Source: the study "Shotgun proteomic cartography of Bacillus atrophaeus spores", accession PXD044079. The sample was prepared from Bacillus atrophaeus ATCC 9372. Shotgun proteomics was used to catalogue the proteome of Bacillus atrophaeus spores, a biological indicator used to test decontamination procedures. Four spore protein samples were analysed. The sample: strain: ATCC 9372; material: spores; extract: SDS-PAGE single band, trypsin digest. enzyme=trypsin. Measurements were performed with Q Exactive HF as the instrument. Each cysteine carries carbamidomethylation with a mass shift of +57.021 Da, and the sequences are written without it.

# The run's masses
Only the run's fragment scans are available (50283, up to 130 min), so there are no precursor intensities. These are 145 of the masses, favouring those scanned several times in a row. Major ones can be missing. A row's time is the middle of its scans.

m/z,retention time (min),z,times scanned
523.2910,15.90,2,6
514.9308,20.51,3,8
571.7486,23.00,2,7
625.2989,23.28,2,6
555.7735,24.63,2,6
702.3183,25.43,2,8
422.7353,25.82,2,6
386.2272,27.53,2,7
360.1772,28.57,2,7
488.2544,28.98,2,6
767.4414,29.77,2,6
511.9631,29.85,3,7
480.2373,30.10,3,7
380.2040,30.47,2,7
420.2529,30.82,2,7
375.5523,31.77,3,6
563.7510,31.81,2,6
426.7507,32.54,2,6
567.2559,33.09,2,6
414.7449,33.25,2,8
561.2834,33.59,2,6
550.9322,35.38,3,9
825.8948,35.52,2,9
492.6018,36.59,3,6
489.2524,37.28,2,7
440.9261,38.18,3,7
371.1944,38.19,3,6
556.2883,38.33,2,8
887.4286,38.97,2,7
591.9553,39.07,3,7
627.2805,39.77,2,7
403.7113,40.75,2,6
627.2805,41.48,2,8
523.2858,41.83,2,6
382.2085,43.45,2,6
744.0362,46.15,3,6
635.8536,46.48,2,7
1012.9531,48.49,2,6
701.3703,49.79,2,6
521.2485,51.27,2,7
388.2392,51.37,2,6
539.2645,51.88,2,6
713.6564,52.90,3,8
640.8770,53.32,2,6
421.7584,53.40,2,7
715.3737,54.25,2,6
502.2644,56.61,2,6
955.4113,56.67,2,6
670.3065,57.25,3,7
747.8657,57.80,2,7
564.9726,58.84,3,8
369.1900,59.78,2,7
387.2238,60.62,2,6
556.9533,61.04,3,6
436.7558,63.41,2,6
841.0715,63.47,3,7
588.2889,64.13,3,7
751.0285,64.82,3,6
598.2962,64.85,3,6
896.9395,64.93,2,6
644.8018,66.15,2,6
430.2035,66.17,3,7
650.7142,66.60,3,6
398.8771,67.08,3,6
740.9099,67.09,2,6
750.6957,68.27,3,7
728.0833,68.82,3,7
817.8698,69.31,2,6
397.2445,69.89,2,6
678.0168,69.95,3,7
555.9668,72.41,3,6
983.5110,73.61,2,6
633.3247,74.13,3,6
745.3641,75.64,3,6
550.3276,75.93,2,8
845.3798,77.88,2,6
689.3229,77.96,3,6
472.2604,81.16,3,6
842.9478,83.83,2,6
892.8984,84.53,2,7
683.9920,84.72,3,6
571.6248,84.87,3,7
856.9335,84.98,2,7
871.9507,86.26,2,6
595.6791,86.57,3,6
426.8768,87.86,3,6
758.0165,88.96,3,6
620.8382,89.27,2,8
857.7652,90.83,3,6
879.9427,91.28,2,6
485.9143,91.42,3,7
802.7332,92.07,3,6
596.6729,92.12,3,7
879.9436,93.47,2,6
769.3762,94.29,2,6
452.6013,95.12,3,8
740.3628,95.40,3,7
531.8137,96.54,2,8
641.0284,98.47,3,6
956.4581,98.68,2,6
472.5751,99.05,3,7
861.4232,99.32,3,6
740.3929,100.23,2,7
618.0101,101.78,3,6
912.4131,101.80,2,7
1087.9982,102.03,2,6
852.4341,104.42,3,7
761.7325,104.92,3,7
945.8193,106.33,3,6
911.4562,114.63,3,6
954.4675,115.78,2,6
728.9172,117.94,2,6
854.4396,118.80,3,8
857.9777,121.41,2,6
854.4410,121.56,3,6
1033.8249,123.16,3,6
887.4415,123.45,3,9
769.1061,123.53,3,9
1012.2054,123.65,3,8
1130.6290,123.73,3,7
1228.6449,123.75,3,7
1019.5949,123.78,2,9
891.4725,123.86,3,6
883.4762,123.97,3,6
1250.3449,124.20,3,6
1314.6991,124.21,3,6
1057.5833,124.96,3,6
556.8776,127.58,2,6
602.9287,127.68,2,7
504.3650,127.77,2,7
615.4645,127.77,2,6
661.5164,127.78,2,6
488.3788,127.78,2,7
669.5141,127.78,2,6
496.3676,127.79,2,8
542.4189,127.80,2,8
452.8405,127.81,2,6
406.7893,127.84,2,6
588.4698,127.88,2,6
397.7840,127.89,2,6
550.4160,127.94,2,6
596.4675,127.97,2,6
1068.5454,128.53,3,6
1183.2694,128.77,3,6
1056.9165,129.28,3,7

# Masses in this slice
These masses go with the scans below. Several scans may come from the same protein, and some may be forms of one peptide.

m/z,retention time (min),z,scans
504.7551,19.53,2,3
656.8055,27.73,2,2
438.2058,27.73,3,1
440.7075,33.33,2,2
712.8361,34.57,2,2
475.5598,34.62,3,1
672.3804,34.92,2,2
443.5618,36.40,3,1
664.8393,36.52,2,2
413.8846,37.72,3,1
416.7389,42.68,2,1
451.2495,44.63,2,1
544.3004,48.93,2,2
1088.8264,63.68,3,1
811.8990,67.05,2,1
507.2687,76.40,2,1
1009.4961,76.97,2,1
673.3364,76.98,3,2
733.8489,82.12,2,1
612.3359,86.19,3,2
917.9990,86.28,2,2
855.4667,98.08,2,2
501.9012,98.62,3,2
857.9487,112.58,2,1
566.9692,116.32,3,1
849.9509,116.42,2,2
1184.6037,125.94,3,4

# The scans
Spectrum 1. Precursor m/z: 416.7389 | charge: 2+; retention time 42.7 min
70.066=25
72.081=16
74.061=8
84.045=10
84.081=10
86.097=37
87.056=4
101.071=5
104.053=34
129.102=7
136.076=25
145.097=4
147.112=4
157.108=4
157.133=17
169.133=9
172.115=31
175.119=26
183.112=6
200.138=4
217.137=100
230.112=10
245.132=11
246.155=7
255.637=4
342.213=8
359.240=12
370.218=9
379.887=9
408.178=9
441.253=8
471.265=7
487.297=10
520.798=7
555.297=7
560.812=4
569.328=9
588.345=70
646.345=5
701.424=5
Peptide call: MITQIAR
Posterior probability: 99%
From: Lysophospholipase (BATR1942_20770, A0ABN3ZIE5)
Fragment assignments:
imm(T) 74.061
imm(Q-NH3) 84.045
imm(L/I) 86.097
imm(Q) 101.071
imm(M) 104.053
y1-H2O 157.108
y1 175.119
a2 217.137
TQ internal 230.112
b2 245.132
y2 246.155
y3-NH3 342.213
y3 359.240
y4 487.297
y5 588.345
y6 701.424

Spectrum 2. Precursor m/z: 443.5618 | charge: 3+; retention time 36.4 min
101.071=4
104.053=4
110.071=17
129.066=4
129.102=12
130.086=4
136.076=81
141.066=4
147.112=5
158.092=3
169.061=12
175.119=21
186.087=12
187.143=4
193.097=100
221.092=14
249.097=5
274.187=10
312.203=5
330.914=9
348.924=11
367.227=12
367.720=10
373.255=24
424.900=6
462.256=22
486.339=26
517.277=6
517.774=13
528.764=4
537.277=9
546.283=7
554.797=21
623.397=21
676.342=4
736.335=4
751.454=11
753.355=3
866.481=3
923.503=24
Peptide call: GYGQGDQHIVVR
Posterior probability: 99%
From: Chaperone protein DnaJ (dnaJ, A0ABM5LZD0)
Fragment assignments:
imm(Q) 101.071
imm(H) 110.071
imm(Y) 136.076
y1-NH3 158.092
y1 175.119
GQ internal 186.087
a2 193.097
b2 221.092
y2 274.187
y5 2+ 312.203
y6-NH3 2+ 367.720
y3 373.255
y8 2+ 462.256
y4 486.339
y9-H2O 2+ 517.277
y9-NH3 2+ 517.774
y10-NH3 2+ 546.283
y10 2+ 554.797
y5 623.397
y6 751.454
y7 866.481
y8 923.503

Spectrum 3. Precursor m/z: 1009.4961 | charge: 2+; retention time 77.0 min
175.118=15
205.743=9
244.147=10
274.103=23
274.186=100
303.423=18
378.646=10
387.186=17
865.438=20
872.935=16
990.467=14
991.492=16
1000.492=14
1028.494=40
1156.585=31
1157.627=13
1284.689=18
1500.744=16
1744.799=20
Peptide call: SADLMTDKKYTFEVDVR
Posterior probability: 99%
From: Large ribosomal subunit protein uL23 (rplW, A0ABM5M3R8)
Fragment assignments:
y1 175.118
b3 274.103
y2 274.186
b4 387.186
y7 865.438
y14 2+ 872.935
b9 990.467
prec-H2O 2+ 1000.492
y8 1028.494
y9 1156.585
y10 1284.689
y12 1500.744
b15 1744.799

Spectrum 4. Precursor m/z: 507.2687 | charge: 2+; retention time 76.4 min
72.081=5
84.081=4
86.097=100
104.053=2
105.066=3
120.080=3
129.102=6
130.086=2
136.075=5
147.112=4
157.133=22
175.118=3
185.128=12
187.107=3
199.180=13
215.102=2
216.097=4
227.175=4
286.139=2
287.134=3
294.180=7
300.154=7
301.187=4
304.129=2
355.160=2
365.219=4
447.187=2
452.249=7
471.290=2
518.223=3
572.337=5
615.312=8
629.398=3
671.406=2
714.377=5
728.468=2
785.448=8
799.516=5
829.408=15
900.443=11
Peptide call: IADVYSAFK
Posterior probability: 99%
From: Lysophospholipase (BATR1942_20770, A0ABN3ZIE5)
Fragment assignments:
imm(V) 72.081
imm(K-NH3) 84.081
imm(L/I) 86.097
imm(F) 120.080
y1-H2O 129.102
y1-NH3 130.086
imm(Y) 136.075
y1 147.112
a2 157.133
b2 185.128
DV-CO internal 187.107
DV internal 215.102
ADV internal 286.139
y2 294.180
b3 300.154
y3 365.219
y4 452.249
y5 615.312
y6 714.377
y7 829.408
y8 900.443

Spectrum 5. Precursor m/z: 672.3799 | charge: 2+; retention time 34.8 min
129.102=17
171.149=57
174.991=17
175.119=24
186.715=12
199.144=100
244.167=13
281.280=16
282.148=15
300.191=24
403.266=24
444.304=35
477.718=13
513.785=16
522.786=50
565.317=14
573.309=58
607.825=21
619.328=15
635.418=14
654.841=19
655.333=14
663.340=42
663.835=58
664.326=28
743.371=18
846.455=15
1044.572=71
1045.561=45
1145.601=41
Peptide call: VVTPTNLTDKQK
Posterior probability: 90%
From: Chaperone protein DnaJ (dnaJ, A0ABM5LZD0)
Fragment assignments:
y1-H2O 129.102
a2 171.149
b2 199.144
b3 300.191
y3 403.266
y9-H2O 2+ 513.785
y9 2+ 522.786
y10 2+ 573.309
y9 1044.572
y10 1145.601

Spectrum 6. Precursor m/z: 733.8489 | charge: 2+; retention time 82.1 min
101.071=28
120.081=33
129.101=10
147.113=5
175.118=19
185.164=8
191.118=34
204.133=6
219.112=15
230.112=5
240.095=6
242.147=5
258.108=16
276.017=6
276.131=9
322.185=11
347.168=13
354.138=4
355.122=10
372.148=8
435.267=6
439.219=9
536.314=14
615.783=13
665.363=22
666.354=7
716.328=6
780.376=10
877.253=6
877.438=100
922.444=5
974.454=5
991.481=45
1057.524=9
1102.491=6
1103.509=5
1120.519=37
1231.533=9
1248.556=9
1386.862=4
Peptide call: AFQENPDETIFR
Posterior probability: 99%
From: Lysophospholipase (BATR1942_20770, A0ABN3ZIE5)
Fragment assignments:
imm(Q) 101.071
imm(F) 120.081
y1 175.118
a2 191.118
b2 219.112
QE-CO internal 230.112
QE-H2O internal 240.095
QE internal 258.108
FQ internal 276.131
y2 322.185
b3 347.168
QEN-H2O internal 354.138
QEN internal 372.148
y3 435.267
y7 2+ 439.219
y4 536.314
y10-H2O 2+ 615.783
y5 665.363
y6 780.376
y7 877.438
y8-NH3 974.454
y8 991.481
y9-H2O 1102.491
y9-NH3 1103.509
y9 1120.519
y10-NH3 1231.533
y10 1248.556

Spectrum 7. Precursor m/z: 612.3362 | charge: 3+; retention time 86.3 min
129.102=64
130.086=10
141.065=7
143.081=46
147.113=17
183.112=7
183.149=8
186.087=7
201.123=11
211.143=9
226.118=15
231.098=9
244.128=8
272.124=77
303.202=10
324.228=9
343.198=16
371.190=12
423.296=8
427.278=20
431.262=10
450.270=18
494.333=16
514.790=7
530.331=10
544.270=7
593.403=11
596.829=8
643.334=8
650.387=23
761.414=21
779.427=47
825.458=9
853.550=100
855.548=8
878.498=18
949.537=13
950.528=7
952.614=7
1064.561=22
Peptide call: ANKTEVKDAVESIFGVK
Posterior probability: 99%
From: Large ribosomal subunit protein uL23 (rplW, A0ABM5M3R8)
Fragment assignments:
y1-H2O 129.102
y1-NH3 130.086
y1 147.113
b2 186.087
y3 303.202
VKD internal 343.198
y4 450.270
b5 544.270
y11 2+ 596.829
b6 643.334
y6 650.387
y14 2+ 761.414
y7 779.427
y15 2+ 825.458
y8 878.498
y9 949.537
y10 1064.561
Looks chimeric with: AAEVPIIVAVNK (2+), giving b2 143.081, b3 272.124, b4 371.190, y4 431.262, y5 530.331, y8 853.550, y9 952.614

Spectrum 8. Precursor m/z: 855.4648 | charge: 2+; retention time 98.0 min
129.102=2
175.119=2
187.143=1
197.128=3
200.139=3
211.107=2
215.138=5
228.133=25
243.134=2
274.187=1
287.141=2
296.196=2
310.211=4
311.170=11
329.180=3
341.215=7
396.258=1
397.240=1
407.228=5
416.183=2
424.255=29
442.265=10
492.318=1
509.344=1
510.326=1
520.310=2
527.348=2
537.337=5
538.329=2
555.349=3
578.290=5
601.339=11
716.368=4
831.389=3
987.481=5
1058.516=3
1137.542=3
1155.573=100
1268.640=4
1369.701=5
Peptide call: INITIPAGVDDGQQLR
Posterior probability: 99%
From: Chaperone protein DnaJ (dnaJ, A0ABM5LZD0)
Fragment assignments:
y1 175.119
IT-CO internal 187.143
IT-H2O internal 197.128
a2 200.139
b2-NH3 211.107
IT internal 215.138
b2 228.133
NIT-H2O internal 311.170
NIT internal 329.180
b3 341.215
b4-H2O 424.255
b4 442.265
b5-H2O 537.337
b5 555.349
y11 2+ 578.290
y5 601.339
y6 716.368
y7 831.389
y9 987.481
y10 1058.516
y11 1155.573
y12 1268.640
y13 1369.701

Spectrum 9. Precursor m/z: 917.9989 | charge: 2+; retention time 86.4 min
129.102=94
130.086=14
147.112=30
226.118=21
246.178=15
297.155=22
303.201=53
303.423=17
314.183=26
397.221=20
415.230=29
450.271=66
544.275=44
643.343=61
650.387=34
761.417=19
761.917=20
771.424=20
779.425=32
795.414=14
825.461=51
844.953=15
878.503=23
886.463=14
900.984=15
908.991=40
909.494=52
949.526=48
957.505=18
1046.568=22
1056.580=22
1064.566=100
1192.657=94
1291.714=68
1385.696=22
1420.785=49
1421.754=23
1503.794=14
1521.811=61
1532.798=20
Same neutral mass as scan 7, at another charge and at about the same time. The peaks in common include that scan's y4, y6, y7, y8, y9, y10, y14 2+ and y15 2+.
Peptide call: ANKTEVKDAVESIFGVK
Posterior probability: 99%
From: Large ribosomal subunit protein uL23 (rplW, A0ABM5M3R8)
Fragment assignments:
y1-H2O 129.102
y1-NH3 130.086
y1 147.112
y2 246.178
b3-NH3 297.155
y3 303.201
b3 314.183
b4-H2O 397.221
b4 415.230
y4 450.271
b5 544.275
b6 643.343
y6 650.387
y14 2+ 761.417
y14 2+ 13C 761.917
b7 771.424
y7 779.425
b15 2+ 795.414
y15 2+ 825.461
b16 2+ 844.953
y8 878.503
b8 886.463
prec-H2O 2+ 908.991
prec-NH3 2+ 909.494
y9 949.526
b9 957.505
y10-H2O 1046.568
b10 1056.580
y10 1064.566
y11 1192.657
y12 1291.714
y13 1420.785
y14-H2O 1503.794
y14 1521.811
b14 1532.798

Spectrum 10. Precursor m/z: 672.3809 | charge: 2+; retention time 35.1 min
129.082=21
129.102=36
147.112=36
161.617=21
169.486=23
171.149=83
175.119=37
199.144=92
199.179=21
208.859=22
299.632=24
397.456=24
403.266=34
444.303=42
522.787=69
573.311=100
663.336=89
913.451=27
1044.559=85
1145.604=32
The same precursor as scan 5 and at about the same time. Shared peaks include scan 5's b2, y3, y9, y9 2+, y10 and y10 2+.
Peptide call: VVTPTNLTDKQK
Posterior probability: 90%
From: Chaperone protein DnaJ (dnaJ, A0ABM5LZD0)
Fragment assignments:
y1-H2O 129.102
y1 147.112
a2 171.149
b2 199.144
y3 403.266
y9 2+ 522.787
y10 2+ 573.311
y9 1044.559
y10 1145.604

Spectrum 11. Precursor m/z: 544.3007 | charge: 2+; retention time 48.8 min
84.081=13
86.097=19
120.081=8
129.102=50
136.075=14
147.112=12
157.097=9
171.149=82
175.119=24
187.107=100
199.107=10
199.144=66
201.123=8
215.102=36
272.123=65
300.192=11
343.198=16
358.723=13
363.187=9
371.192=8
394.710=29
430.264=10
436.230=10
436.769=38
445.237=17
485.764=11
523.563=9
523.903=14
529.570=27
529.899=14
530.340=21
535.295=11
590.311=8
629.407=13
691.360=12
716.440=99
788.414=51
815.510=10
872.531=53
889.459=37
Relative to scan 5, this peptide measures about 256.16 Da lighter. Shared peaks include scan 5's b2 and b3. Shifted by that mass, divided by the ion's charge: scan 5's y3 to 147.112 (y1 here), y9 to 788.414 (y7 here), y9 2+ to 394.710 (y7 2+ here), y10 to 889.459 (y8 here), y10 2+ to 445.237 (y8 2+ here).
Peptide call: VVTPTNLTDK
Posterior probability: 90%
From: Chaperone protein DnaJ (dnaJ, A0ABM5LZD0)
Fragment assignments:
imm(K-NH3) 84.081
imm(L/I) 86.097
y1-H2O 129.102
y1 147.112
a2 171.149
b2 199.144
b3 300.192
y3 363.187
y7 2+ 394.710
y8-H2O 2+ 436.230
y8 2+ 445.237
y9-H2O 2+ 485.764
prec-H2O 2+ 535.295
y5 590.311
y6 691.360
y7 788.414
y8 889.459
Looks chimeric with: DVGVSVLNKR (2+), giving y1 175.119, b2 215.102, b3 272.123, b4 371.192, y4 530.340, y5 629.407, y6 716.440, y7 815.510, y8 872.531

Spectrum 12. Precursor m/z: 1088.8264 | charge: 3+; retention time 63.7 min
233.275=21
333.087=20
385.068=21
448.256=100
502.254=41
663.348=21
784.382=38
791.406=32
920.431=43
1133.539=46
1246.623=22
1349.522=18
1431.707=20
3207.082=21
Peptide call: GSGAKPGTQPDTCSQCGGSGQLNVEQNTPFGK
Posterior probability: 90%
From: Chaperone protein DnaJ (dnaJ, A0ABM5LZD0)
Fragment assignments:
y4 448.256
y6 663.348
b9 784.382
y7 791.406
y8 920.431
y10 1133.539
y11 1246.623
y13 1431.707

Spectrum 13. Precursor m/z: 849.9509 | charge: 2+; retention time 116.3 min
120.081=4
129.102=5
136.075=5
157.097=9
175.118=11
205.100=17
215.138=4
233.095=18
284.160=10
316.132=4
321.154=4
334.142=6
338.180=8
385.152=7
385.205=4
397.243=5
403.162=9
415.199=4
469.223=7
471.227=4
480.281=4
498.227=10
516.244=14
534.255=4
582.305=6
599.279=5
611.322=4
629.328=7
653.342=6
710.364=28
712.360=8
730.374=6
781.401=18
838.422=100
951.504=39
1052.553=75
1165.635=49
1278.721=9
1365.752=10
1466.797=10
Peptide call: TMTSLLTLGAGALMYR
Posterior probability: 99%
From: DUF3918 domain-containing protein (BATR1942_11450, A0ABN3ZAP9)
Fragment assignments:
imm(Y) 136.075
y1 175.118
a2 205.100
LT internal 215.138
b2 233.095
b3-H2O 316.132
y2-NH3 321.154
b3 334.142
y2 338.180
b4-H2O 403.162
y3 469.223
b5-H2O 516.244
b5 534.255
y4 582.305
b6-H2O 629.328
y5 653.342
y6 710.364
b7-H2O 730.374
y7 781.401
y8 838.422
y9 951.504
y10 1052.553
y11 1165.635
y12 1278.721
y13 1365.752
y14 1466.797

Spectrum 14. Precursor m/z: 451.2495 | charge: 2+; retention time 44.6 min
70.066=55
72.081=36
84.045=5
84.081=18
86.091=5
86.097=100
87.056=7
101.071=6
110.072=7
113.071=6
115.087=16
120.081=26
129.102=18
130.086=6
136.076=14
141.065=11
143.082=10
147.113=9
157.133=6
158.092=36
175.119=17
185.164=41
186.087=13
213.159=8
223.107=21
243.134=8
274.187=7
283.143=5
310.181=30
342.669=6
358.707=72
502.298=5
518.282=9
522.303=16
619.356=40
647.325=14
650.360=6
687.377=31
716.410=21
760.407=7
Peptide call: NAPPYAIR
Posterior probability: 95%
From: Lysophospholipase (BATR1942_20770, A0ABN3ZIE5)
Fragment assignments:
imm(P) 70.066
imm(L/I) 86.097
a1 87.056
imm(Y) 136.076
a2 158.092
y1 175.119
b2 186.087
b3 283.143
y5 2+ 310.181
y6 2+ 358.707
y4 522.303
y5 619.356
y6 716.410

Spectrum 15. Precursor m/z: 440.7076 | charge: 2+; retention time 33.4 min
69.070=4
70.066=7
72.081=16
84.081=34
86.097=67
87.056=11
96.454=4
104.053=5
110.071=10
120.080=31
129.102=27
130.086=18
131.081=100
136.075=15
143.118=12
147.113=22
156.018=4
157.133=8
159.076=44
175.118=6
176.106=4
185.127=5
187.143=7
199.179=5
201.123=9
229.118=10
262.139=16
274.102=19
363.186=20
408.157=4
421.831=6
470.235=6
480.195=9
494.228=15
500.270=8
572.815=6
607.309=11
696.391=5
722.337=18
Peptide call: SADLMTDK
Posterior probability: 99%
From: Large ribosomal subunit protein uL23 (rplW, A0ABM5M3R8)
Fragment assignments:
imm(K-NH3) 84.081
imm(L/I) 86.097
imm(M) 104.053
y1-H2O 129.102
y1-NH3 130.086
a2 131.081
y1 147.113
b2 159.076
DL-CO internal 201.123
DL internal 229.118
y2 262.139
b3 274.102
y3 363.186
y4 494.228
y5 607.309
y6 722.337

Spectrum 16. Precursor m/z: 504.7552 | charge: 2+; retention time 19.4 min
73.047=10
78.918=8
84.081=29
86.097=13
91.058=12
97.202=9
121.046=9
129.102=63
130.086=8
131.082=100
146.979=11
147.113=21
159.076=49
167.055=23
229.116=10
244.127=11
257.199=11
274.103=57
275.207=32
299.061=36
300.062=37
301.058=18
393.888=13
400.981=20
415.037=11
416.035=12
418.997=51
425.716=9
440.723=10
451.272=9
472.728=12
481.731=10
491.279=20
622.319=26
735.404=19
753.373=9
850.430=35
Relative to scan 15, the neutral mass is about 128.10 Da heavier. The peaks in common include scan 15's b2, b3 and y1. Moved by the same mass: that scan's y3 to 491.279 (y4 here), y4 to 622.319 (y5 here), y5 to 735.404 (y6 here), y6 to 850.430 (y7 here).
Peptide call: SADLMTDKK
Posterior probability: 99%
From: Large ribosomal subunit protein uL23 (rplW, A0ABM5M3R8)
Fragment assignments:
imm(K-NH3) 84.081
imm(L/I) 86.097
y1-H2O 129.102
y1-NH3 130.086
a2 131.082
y1 147.113
b2 159.076
DL internal 229.116
DK internal 244.127
y2-H2O 257.199
b3 274.103
y2 275.207
y7 2+ 425.716
y4 491.279
y5 622.319
y6 735.404
y7 850.430

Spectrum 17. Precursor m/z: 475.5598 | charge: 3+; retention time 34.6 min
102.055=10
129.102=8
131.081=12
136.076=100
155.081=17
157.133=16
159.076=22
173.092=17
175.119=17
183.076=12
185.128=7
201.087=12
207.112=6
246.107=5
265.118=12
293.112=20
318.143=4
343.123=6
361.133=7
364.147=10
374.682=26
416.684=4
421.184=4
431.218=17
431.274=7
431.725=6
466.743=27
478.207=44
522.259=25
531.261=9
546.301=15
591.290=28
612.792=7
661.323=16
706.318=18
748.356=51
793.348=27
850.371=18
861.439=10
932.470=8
Peptide call: EAYEALSDDQKR
Posterior probability: 99%
From: Chaperone protein DnaJ (dnaJ, A0ABM5LZD0)
Fragment assignments:
a1 102.055
imm(Y) 136.076
AL-CO internal 157.133
a2 173.092
y1 175.119
b2-H2O 183.076
AL internal 185.128
b2 201.087
YE-CO internal 265.118
YE internal 293.112
b3 364.147
y6 2+ 374.682
y7 2+ 431.218
y3 431.274
y8 2+ 466.743
y9-H2O 2+ 522.259
y9 2+ 531.261
y4 546.301
y10 2+ 612.792
y5 661.323
y6 748.356
y7 861.439
y8 932.470
Looks chimeric with: TGSDLGMDR (2+), giving b2 159.076, b3 246.107, b4 361.133, y3 421.184, y4 478.207, y5 591.290, y6 706.318, y7 793.348, y8 850.371

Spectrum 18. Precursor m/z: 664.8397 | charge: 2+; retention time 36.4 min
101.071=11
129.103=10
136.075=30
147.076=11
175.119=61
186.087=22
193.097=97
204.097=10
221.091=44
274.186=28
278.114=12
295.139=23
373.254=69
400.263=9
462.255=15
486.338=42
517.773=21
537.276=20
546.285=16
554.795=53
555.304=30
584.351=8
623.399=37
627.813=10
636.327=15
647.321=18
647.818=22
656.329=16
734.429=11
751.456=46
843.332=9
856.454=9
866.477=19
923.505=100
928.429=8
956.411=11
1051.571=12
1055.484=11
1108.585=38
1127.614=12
The same neutral mass as scan 2, in a different charge state and at about the same time. The peaks in common include that scan's y3, y4, y5, y6, y7, y8, y8 2+ and y10 2+.
Peptide call: GYGQGDQHIVVR
Posterior probability: 99%
From: Chaperone protein DnaJ (dnaJ, A0ABM5LZD0)
Fragment assignments:
imm(Q) 101.071
imm(Y) 136.075
y1 175.119
GQ internal 186.087
a2 193.097
b2 221.091
y2 274.186
b3 278.114
y3 373.254
y8 2+ 462.255
y4 486.338
y9-NH3 2+ 517.773
y10-NH3 2+ 546.285
y10 2+ 554.795
y5 623.399
y11-NH3 2+ 627.813
y11 2+ 636.327
prec-NH3 2+ 656.329
y6-NH3 734.429
y6 751.456
b8 843.332
y7 866.477
y8 923.505
a9 928.429
b9 956.411
y9 1051.571
b10 1055.484
y10 1108.585

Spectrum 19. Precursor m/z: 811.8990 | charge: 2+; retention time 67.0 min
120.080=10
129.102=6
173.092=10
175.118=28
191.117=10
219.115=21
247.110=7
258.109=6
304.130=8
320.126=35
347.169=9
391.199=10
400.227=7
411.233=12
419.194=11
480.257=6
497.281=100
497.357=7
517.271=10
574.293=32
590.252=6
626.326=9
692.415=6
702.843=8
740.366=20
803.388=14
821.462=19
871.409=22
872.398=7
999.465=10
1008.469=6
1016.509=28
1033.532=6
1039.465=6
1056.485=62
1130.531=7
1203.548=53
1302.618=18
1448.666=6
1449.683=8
Relative to scan 6, this peptide measures about 156.10 Da heavier. Recurring here: that scan's b2, b3 and y1. Shifted by that mass, divided by the ion's charge: scan 6's y4 to 692.415 (y5 here), y5 to 821.462 (y6 here), y7 to 1033.532 (y8 here), y7 2+ to 517.271 (y8 2+ here).
Peptide call: AFQENPDETIFRR
Posterior probability: 99%
From: Lysophospholipase (BATR1942_20770, A0ABN3ZIE5)
Fragment assignments:
imm(F) 120.080
y1 175.118
a2 191.117
b2 219.115
b3 347.169
y6 2+ 411.233
y8 2+ 517.271
y9 2+ 574.293
b5 590.252
y5 692.415
y11 2+ 702.843
prec-NH3 2+ 803.388
y6 821.462
y8-NH3 1016.509
y8 1033.532
b12 1448.666
Looks chimeric with: TAM[+15.9949]VFGQMNEPPGAR (2+), giving b2 173.092, b3 320.126, y4 400.227, b4 419.194, y5 497.281, y6 626.326, y7 740.366, y8 871.409, y9 999.465, y10 1056.485, y11 1203.548, y12 1302.618

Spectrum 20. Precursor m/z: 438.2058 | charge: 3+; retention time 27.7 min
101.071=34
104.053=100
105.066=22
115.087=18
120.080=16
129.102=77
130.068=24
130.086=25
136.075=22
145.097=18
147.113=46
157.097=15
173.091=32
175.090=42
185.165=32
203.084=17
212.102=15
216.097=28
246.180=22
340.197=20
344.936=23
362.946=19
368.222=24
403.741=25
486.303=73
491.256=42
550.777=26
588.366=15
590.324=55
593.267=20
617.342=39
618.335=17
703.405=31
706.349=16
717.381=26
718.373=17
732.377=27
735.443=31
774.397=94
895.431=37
Peptide call: MASQYDMPNKK
Posterior probability: 99%
From: DUF3918 domain-containing protein (BATR1942_11450, A0ABN3ZAP9)
Fragment assignments:
imm(Q) 101.071
imm(M) 104.053
y1-H2O 129.102
y1-NH3 130.086
imm(Y) 136.075
y1 147.113
a2 175.090
b2 203.084
PNK internal 340.197
y4 486.303
y5 617.342
y6 732.377
y7 895.431

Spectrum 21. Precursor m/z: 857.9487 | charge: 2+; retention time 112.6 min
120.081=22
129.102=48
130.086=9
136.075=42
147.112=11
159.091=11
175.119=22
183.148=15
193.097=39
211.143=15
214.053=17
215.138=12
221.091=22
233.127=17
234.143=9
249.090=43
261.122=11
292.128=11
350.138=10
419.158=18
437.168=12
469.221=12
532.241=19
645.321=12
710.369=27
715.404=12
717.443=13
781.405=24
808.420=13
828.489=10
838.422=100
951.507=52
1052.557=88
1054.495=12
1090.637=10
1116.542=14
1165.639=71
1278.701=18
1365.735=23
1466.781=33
Relative to scan 13, this peptide measures about 16.00 Da heavier. Shared peaks include scan 13's y7, y8, y9, y10, y11, y12, y13 and y14. Shifted by that mass: scan 13's b2 to 249.090, b3 to 350.138.
Peptide call: TM[+15.9949]TSLLTLGAGALMYR
Posterior probability: 99%
From: DUF3918 domain-containing protein (BATR1942_11450, A0ABN3ZAP9)
Fragment assignments:
imm(Y) 136.075
y1 175.119
LT internal 215.138
b2 249.090
b3 350.138
b4-H2O 419.158
b4 437.168
y3 469.221
b5-H2O 532.241
b6-H2O 645.321
y6 710.369
y7 781.405
y8 838.422
y9 951.507
y10 1052.557
y11 1165.639
y12 1278.701
y13 1365.735
y14 1466.781

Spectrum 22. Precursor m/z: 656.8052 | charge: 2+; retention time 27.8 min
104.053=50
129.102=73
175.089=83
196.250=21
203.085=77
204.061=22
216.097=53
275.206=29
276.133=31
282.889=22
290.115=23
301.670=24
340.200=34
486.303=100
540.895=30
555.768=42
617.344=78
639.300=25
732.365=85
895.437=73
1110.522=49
Same neutral mass as scan 20, at another charge and at about the same time. The peaks in common include scan 20's b2, y4, y5, y6 and y7.
Peptide call: MASQYDMPNKK
Posterior probability: 99%
From: DUF3918 domain-containing protein (BATR1942_11450, A0ABN3ZAP9)
Fragment assignments:
imm(M) 104.053
y1-H2O 129.102
a2 175.089
b2 203.085
SQ internal 216.097
y2 275.206
b3 290.115
PNK internal 340.200
y4 486.303
y9 2+ 555.768
y5 617.344
y6 732.365
y7 895.437
y9 1110.522

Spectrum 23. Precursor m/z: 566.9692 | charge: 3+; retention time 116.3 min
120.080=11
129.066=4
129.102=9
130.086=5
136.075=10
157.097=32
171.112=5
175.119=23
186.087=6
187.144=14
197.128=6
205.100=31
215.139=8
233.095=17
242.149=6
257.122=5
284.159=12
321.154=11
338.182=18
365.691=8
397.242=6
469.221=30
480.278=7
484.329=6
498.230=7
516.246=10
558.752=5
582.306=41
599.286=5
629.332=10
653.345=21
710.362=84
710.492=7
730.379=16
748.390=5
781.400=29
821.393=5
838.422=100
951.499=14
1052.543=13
The same neutral mass as scan 13, in a different charge state and at about the same time. Shared peaks include that scan's y2, y3, y4, y5, y6, y7, y8 and y9.
Peptide call: TMTSLLTLGAGALMYR
Posterior probability: 99%
From: DUF3918 domain-containing protein (BATR1942_11450, A0ABN3ZAP9)
Fragment assignments:
GA internal 129.066
imm(Y) 136.075
LG internal 171.112
y1 175.119
GAG internal 186.087
LT-CO internal 187.144
LT-H2O internal 197.128
a2 205.100
LT internal 215.139
b2 233.095
LGA internal 242.149
GAGA internal 257.122
y2-NH3 321.154
y2 338.182
y3 469.221
b5-H2O 516.246
y4 582.306
b6-H2O 629.332
y5 653.345
y6 710.362
b7-H2O 730.379
b7 748.390
y7 781.400
y8-NH3 821.393
y8 838.422
y9 951.499

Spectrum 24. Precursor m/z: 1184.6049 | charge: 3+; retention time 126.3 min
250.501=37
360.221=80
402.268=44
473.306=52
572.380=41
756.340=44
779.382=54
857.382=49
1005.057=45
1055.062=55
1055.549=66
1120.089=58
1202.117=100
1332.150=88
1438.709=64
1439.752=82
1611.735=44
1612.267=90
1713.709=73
Peptide call: unknown

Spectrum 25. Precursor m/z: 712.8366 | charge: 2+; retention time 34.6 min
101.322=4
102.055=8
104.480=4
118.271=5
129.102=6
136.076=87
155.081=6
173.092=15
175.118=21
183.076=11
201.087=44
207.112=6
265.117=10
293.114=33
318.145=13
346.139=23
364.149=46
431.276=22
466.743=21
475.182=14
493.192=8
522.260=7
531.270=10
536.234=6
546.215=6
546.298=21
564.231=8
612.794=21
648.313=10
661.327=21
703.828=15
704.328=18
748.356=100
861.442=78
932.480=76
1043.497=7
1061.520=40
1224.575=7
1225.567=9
The same neutral mass as scan 17, in a different charge state and at about the same time. Recurring here: scan 17's y4, y5, y6, y7, y8, y8 2+, y9 2+ and y10 2+.
Peptide call: EAYEALSDDQKR
Posterior probability: 99%
From: Chaperone protein DnaJ (dnaJ, A0ABM5LZD0)
Fragment assignments:
a1 102.055
imm(Y) 136.076
a2 173.092
y1 175.118
b2-H2O 183.076
b2 201.087
YE-CO internal 265.117
YE internal 293.114
b3-H2O 346.139
b3 364.149
y3 431.276
y8 2+ 466.743
b4-H2O 475.182
b4 493.192
y9-H2O 2+ 522.260
y9 2+ 531.270
a5 536.234
b5-H2O 546.215
y4 546.298
b5 564.231
y10 2+ 612.794
y11 2+ 648.313
y5 661.327
prec-H2O 2+ 703.828
prec-NH3 2+ 704.328
y6 748.356
y7 861.442
y8 932.480
y9-H2O 1043.497
y9 1061.520
y10 1224.575

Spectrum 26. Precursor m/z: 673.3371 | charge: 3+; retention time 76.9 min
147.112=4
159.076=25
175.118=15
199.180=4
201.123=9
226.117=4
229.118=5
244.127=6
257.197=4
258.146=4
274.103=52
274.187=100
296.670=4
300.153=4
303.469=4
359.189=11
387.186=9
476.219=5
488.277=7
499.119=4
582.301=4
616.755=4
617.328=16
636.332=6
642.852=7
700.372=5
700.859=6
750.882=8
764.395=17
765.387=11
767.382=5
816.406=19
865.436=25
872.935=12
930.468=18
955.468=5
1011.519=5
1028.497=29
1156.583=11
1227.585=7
The same neutral mass as scan 3, at another charge and at about the same time. Recurring here: that scan's b3, b4, y1, y2, y7, y8, y9 and y14 2+.
Peptide call: SADLMTDKKYTFEVDVR
Posterior probability: 99%
From: Large ribosomal subunit protein uL23 (rplW, A0ABM5M3R8)
Fragment assignments:
b2 159.076
y1 175.118
DL-CO internal 201.123
DL internal 229.118
DK internal 244.127
KK internal 257.197
b3 274.103
y2 274.187
ADL internal 300.153
a4 359.189
b4 387.186
MTDK internal 476.219
y4 488.277
y14 3+ 582.301
y5 617.328
y10 2+ 642.852
y11 2+ 700.372
y12 2+ 750.882
y6 764.395
y13 2+ 816.406
y7 865.436
y14 2+ 872.935
y15 2+ 930.468
y8 1028.497
y9 1156.583

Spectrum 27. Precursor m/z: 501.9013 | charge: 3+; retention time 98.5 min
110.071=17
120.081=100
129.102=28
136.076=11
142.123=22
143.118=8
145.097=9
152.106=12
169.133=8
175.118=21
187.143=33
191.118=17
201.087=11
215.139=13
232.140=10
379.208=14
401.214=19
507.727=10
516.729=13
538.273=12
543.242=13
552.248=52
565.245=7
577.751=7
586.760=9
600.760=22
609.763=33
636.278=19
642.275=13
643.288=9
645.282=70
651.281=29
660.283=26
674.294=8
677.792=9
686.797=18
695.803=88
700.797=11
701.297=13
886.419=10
Peptide call: LTADSKEIEIFEA plus a calcium ion in place of two protons (+37.947 Da), site not determined
Posterior probability: 35%
From: Large ribosomal subunit protein uL23 (rplW, A0ABM5M3R8), if the peptide is right
Fragment assignments:
imm(F) 120.081
a2 187.143
y2-H2O 201.087
b2 215.139
y9-H2O 2+ 543.242
y9 2+ 552.248
y10-H2O 2+ 600.760
y10 2+ 609.763
y11-H2O 2+ 636.278
y11 2+ 645.282
y12-H2O 2+ 686.797
y12 2+ 695.803

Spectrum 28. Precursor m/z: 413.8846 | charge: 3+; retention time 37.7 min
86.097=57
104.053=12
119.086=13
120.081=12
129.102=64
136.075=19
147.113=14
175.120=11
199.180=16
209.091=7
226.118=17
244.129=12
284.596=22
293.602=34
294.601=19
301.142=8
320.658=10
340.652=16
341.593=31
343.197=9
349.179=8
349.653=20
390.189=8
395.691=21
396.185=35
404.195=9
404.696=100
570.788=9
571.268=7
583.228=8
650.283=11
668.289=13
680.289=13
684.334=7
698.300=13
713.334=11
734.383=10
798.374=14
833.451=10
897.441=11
Peptide call: VDKVNIM[+15.9949]NYK
Posterior probability: 99%
From: Large ribosomal subunit protein uL23 (rplW, A0ABM5M3R8)
Fragment assignments:
imm(L/I) 86.097
imm(M) 104.053
y1-H2O 129.102
imm(Y) 136.075
y1 147.113
b3 343.197
y9 2+ 570.788
y5 684.334
y6-CH4SO 734.383
y6 798.374
y7-CH4SO 833.451
y7 897.441

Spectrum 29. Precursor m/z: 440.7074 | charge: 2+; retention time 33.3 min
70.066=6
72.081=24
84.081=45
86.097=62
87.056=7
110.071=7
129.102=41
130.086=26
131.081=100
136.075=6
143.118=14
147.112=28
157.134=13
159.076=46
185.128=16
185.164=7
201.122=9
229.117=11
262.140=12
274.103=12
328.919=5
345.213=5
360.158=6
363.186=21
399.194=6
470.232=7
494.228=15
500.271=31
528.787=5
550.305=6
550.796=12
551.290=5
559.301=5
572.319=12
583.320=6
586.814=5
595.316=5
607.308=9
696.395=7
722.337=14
Same precursor as scan 15 and at about the same time. Shared peaks include that scan's b2, b3, y1, y2, y3, y4, y5 and y6.
Peptide call: SADLMTDK
Posterior probability: 99%
From: Large ribosomal subunit protein uL23 (rplW, A0ABM5M3R8)
Fragment assignments:
imm(K-NH3) 84.081
imm(L/I) 86.097
y1-H2O 129.102
y1-NH3 130.086
a2 131.081
y1 147.112
b2 159.076
DL-CO internal 201.122
DL internal 229.117
y2 262.140
b3 274.103
DLM internal 360.158
y3 363.186
y4 494.228
y5 607.308
y6 722.337

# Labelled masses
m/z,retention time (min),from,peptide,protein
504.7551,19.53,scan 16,SADLMTDKK,rplW
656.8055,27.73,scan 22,MASQYDMPNKK,DUF3918 domain-containing protein (A0ABN3ZAP9)
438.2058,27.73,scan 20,MASQYDMPNKK,DUF3918 domain-containing protein (A0ABN3ZAP9)
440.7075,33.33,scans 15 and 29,SADLMTDK,rplW
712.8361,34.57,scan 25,EAYEALSDDQKR,dnaJ
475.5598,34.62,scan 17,EAYEALSDDQKR,dnaJ
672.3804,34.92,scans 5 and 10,VVTPTNLTDKQK,dnaJ
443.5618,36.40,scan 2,GYGQGDQHIVVR,dnaJ
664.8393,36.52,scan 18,GYGQGDQHIVVR,dnaJ
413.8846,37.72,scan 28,VDKVNIM[+15.9949]NYK,rplW
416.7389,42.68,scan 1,MITQIAR,Lysophospholipase (A0ABN3ZIE5)
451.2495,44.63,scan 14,NAPPYAIR,Lysophospholipase (A0ABN3ZIE5)
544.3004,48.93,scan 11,VVTPTNLTDK,dnaJ
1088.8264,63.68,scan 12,GSGAKPGTQPDTCSQCGGSGQLNVEQNTPFGK,dnaJ
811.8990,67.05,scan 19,AFQENPDETIFRR,Lysophospholipase (A0ABN3ZIE5)
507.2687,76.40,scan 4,IADVYSAFK,Lysophospholipase (A0ABN3ZIE5)
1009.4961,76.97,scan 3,SADLMTDKKYTFEVDVR,rplW
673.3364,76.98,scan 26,SADLMTDKKYTFEVDVR,rplW
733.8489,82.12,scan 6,AFQENPDETIFR,Lysophospholipase (A0ABN3ZIE5)
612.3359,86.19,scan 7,ANKTEVKDAVESIFGVK,rplW
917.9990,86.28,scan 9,ANKTEVKDAVESIFGVK,rplW
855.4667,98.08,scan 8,INITIPAGVDDGQQLR,dnaJ
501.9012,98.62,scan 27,"LTADSKEIEIFEA, carrying a calcium ion in place of two protons (+37.947 Da) at an undetermined site (only a guess)","rplW, if the peptide is right"
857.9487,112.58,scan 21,TM[+15.9949]TSLLTLGAGALMYR,DUF3918 domain-containing protein (A0ABN3ZAP9)
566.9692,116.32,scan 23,TMTSLLTLGAGALMYR,DUF3918 domain-containing protein (A0ABN3ZAP9)
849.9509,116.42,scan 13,TMTSLLTLGAGALMYR,DUF3918 domain-containing protein (A0ABN3ZAP9)
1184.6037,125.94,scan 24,unlabelled,-

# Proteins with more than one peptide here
- Scans 1, 4, 6, 14 and 19: 5 peptides of Lysophospholipase (BATR1942_20770, A0ABN3ZIE5). These scans cover residues 90-102, 114-120, 125-132 and 168-176 of its 212 residues.
- Scans 2, 5, 8, 10, 11, 12, 17, 18 and 25: 6 peptides of Chaperone protein DnaJ (dnaJ, A0ABM5LZD0). These scans cover residues 51-62, 146-177, 213-228 and 316-339 of its 371 residues.
- Scans 3, 7, 9, 15, 16, 26, 28 and 29: 5 peptides of Large ribosomal subunit protein uL23 (rplW, A0ABM5M3R8). These scans cover residues 17-60 of its 95 residues. Scan 27 may belong here too.
- Scans 13, 20, 21, 22 and 23: 2 peptides of DUF3918 domain-containing protein (BATR1942_11450, A0ABN3ZAP9). These scans cover residues 4-30 of its 43 residues.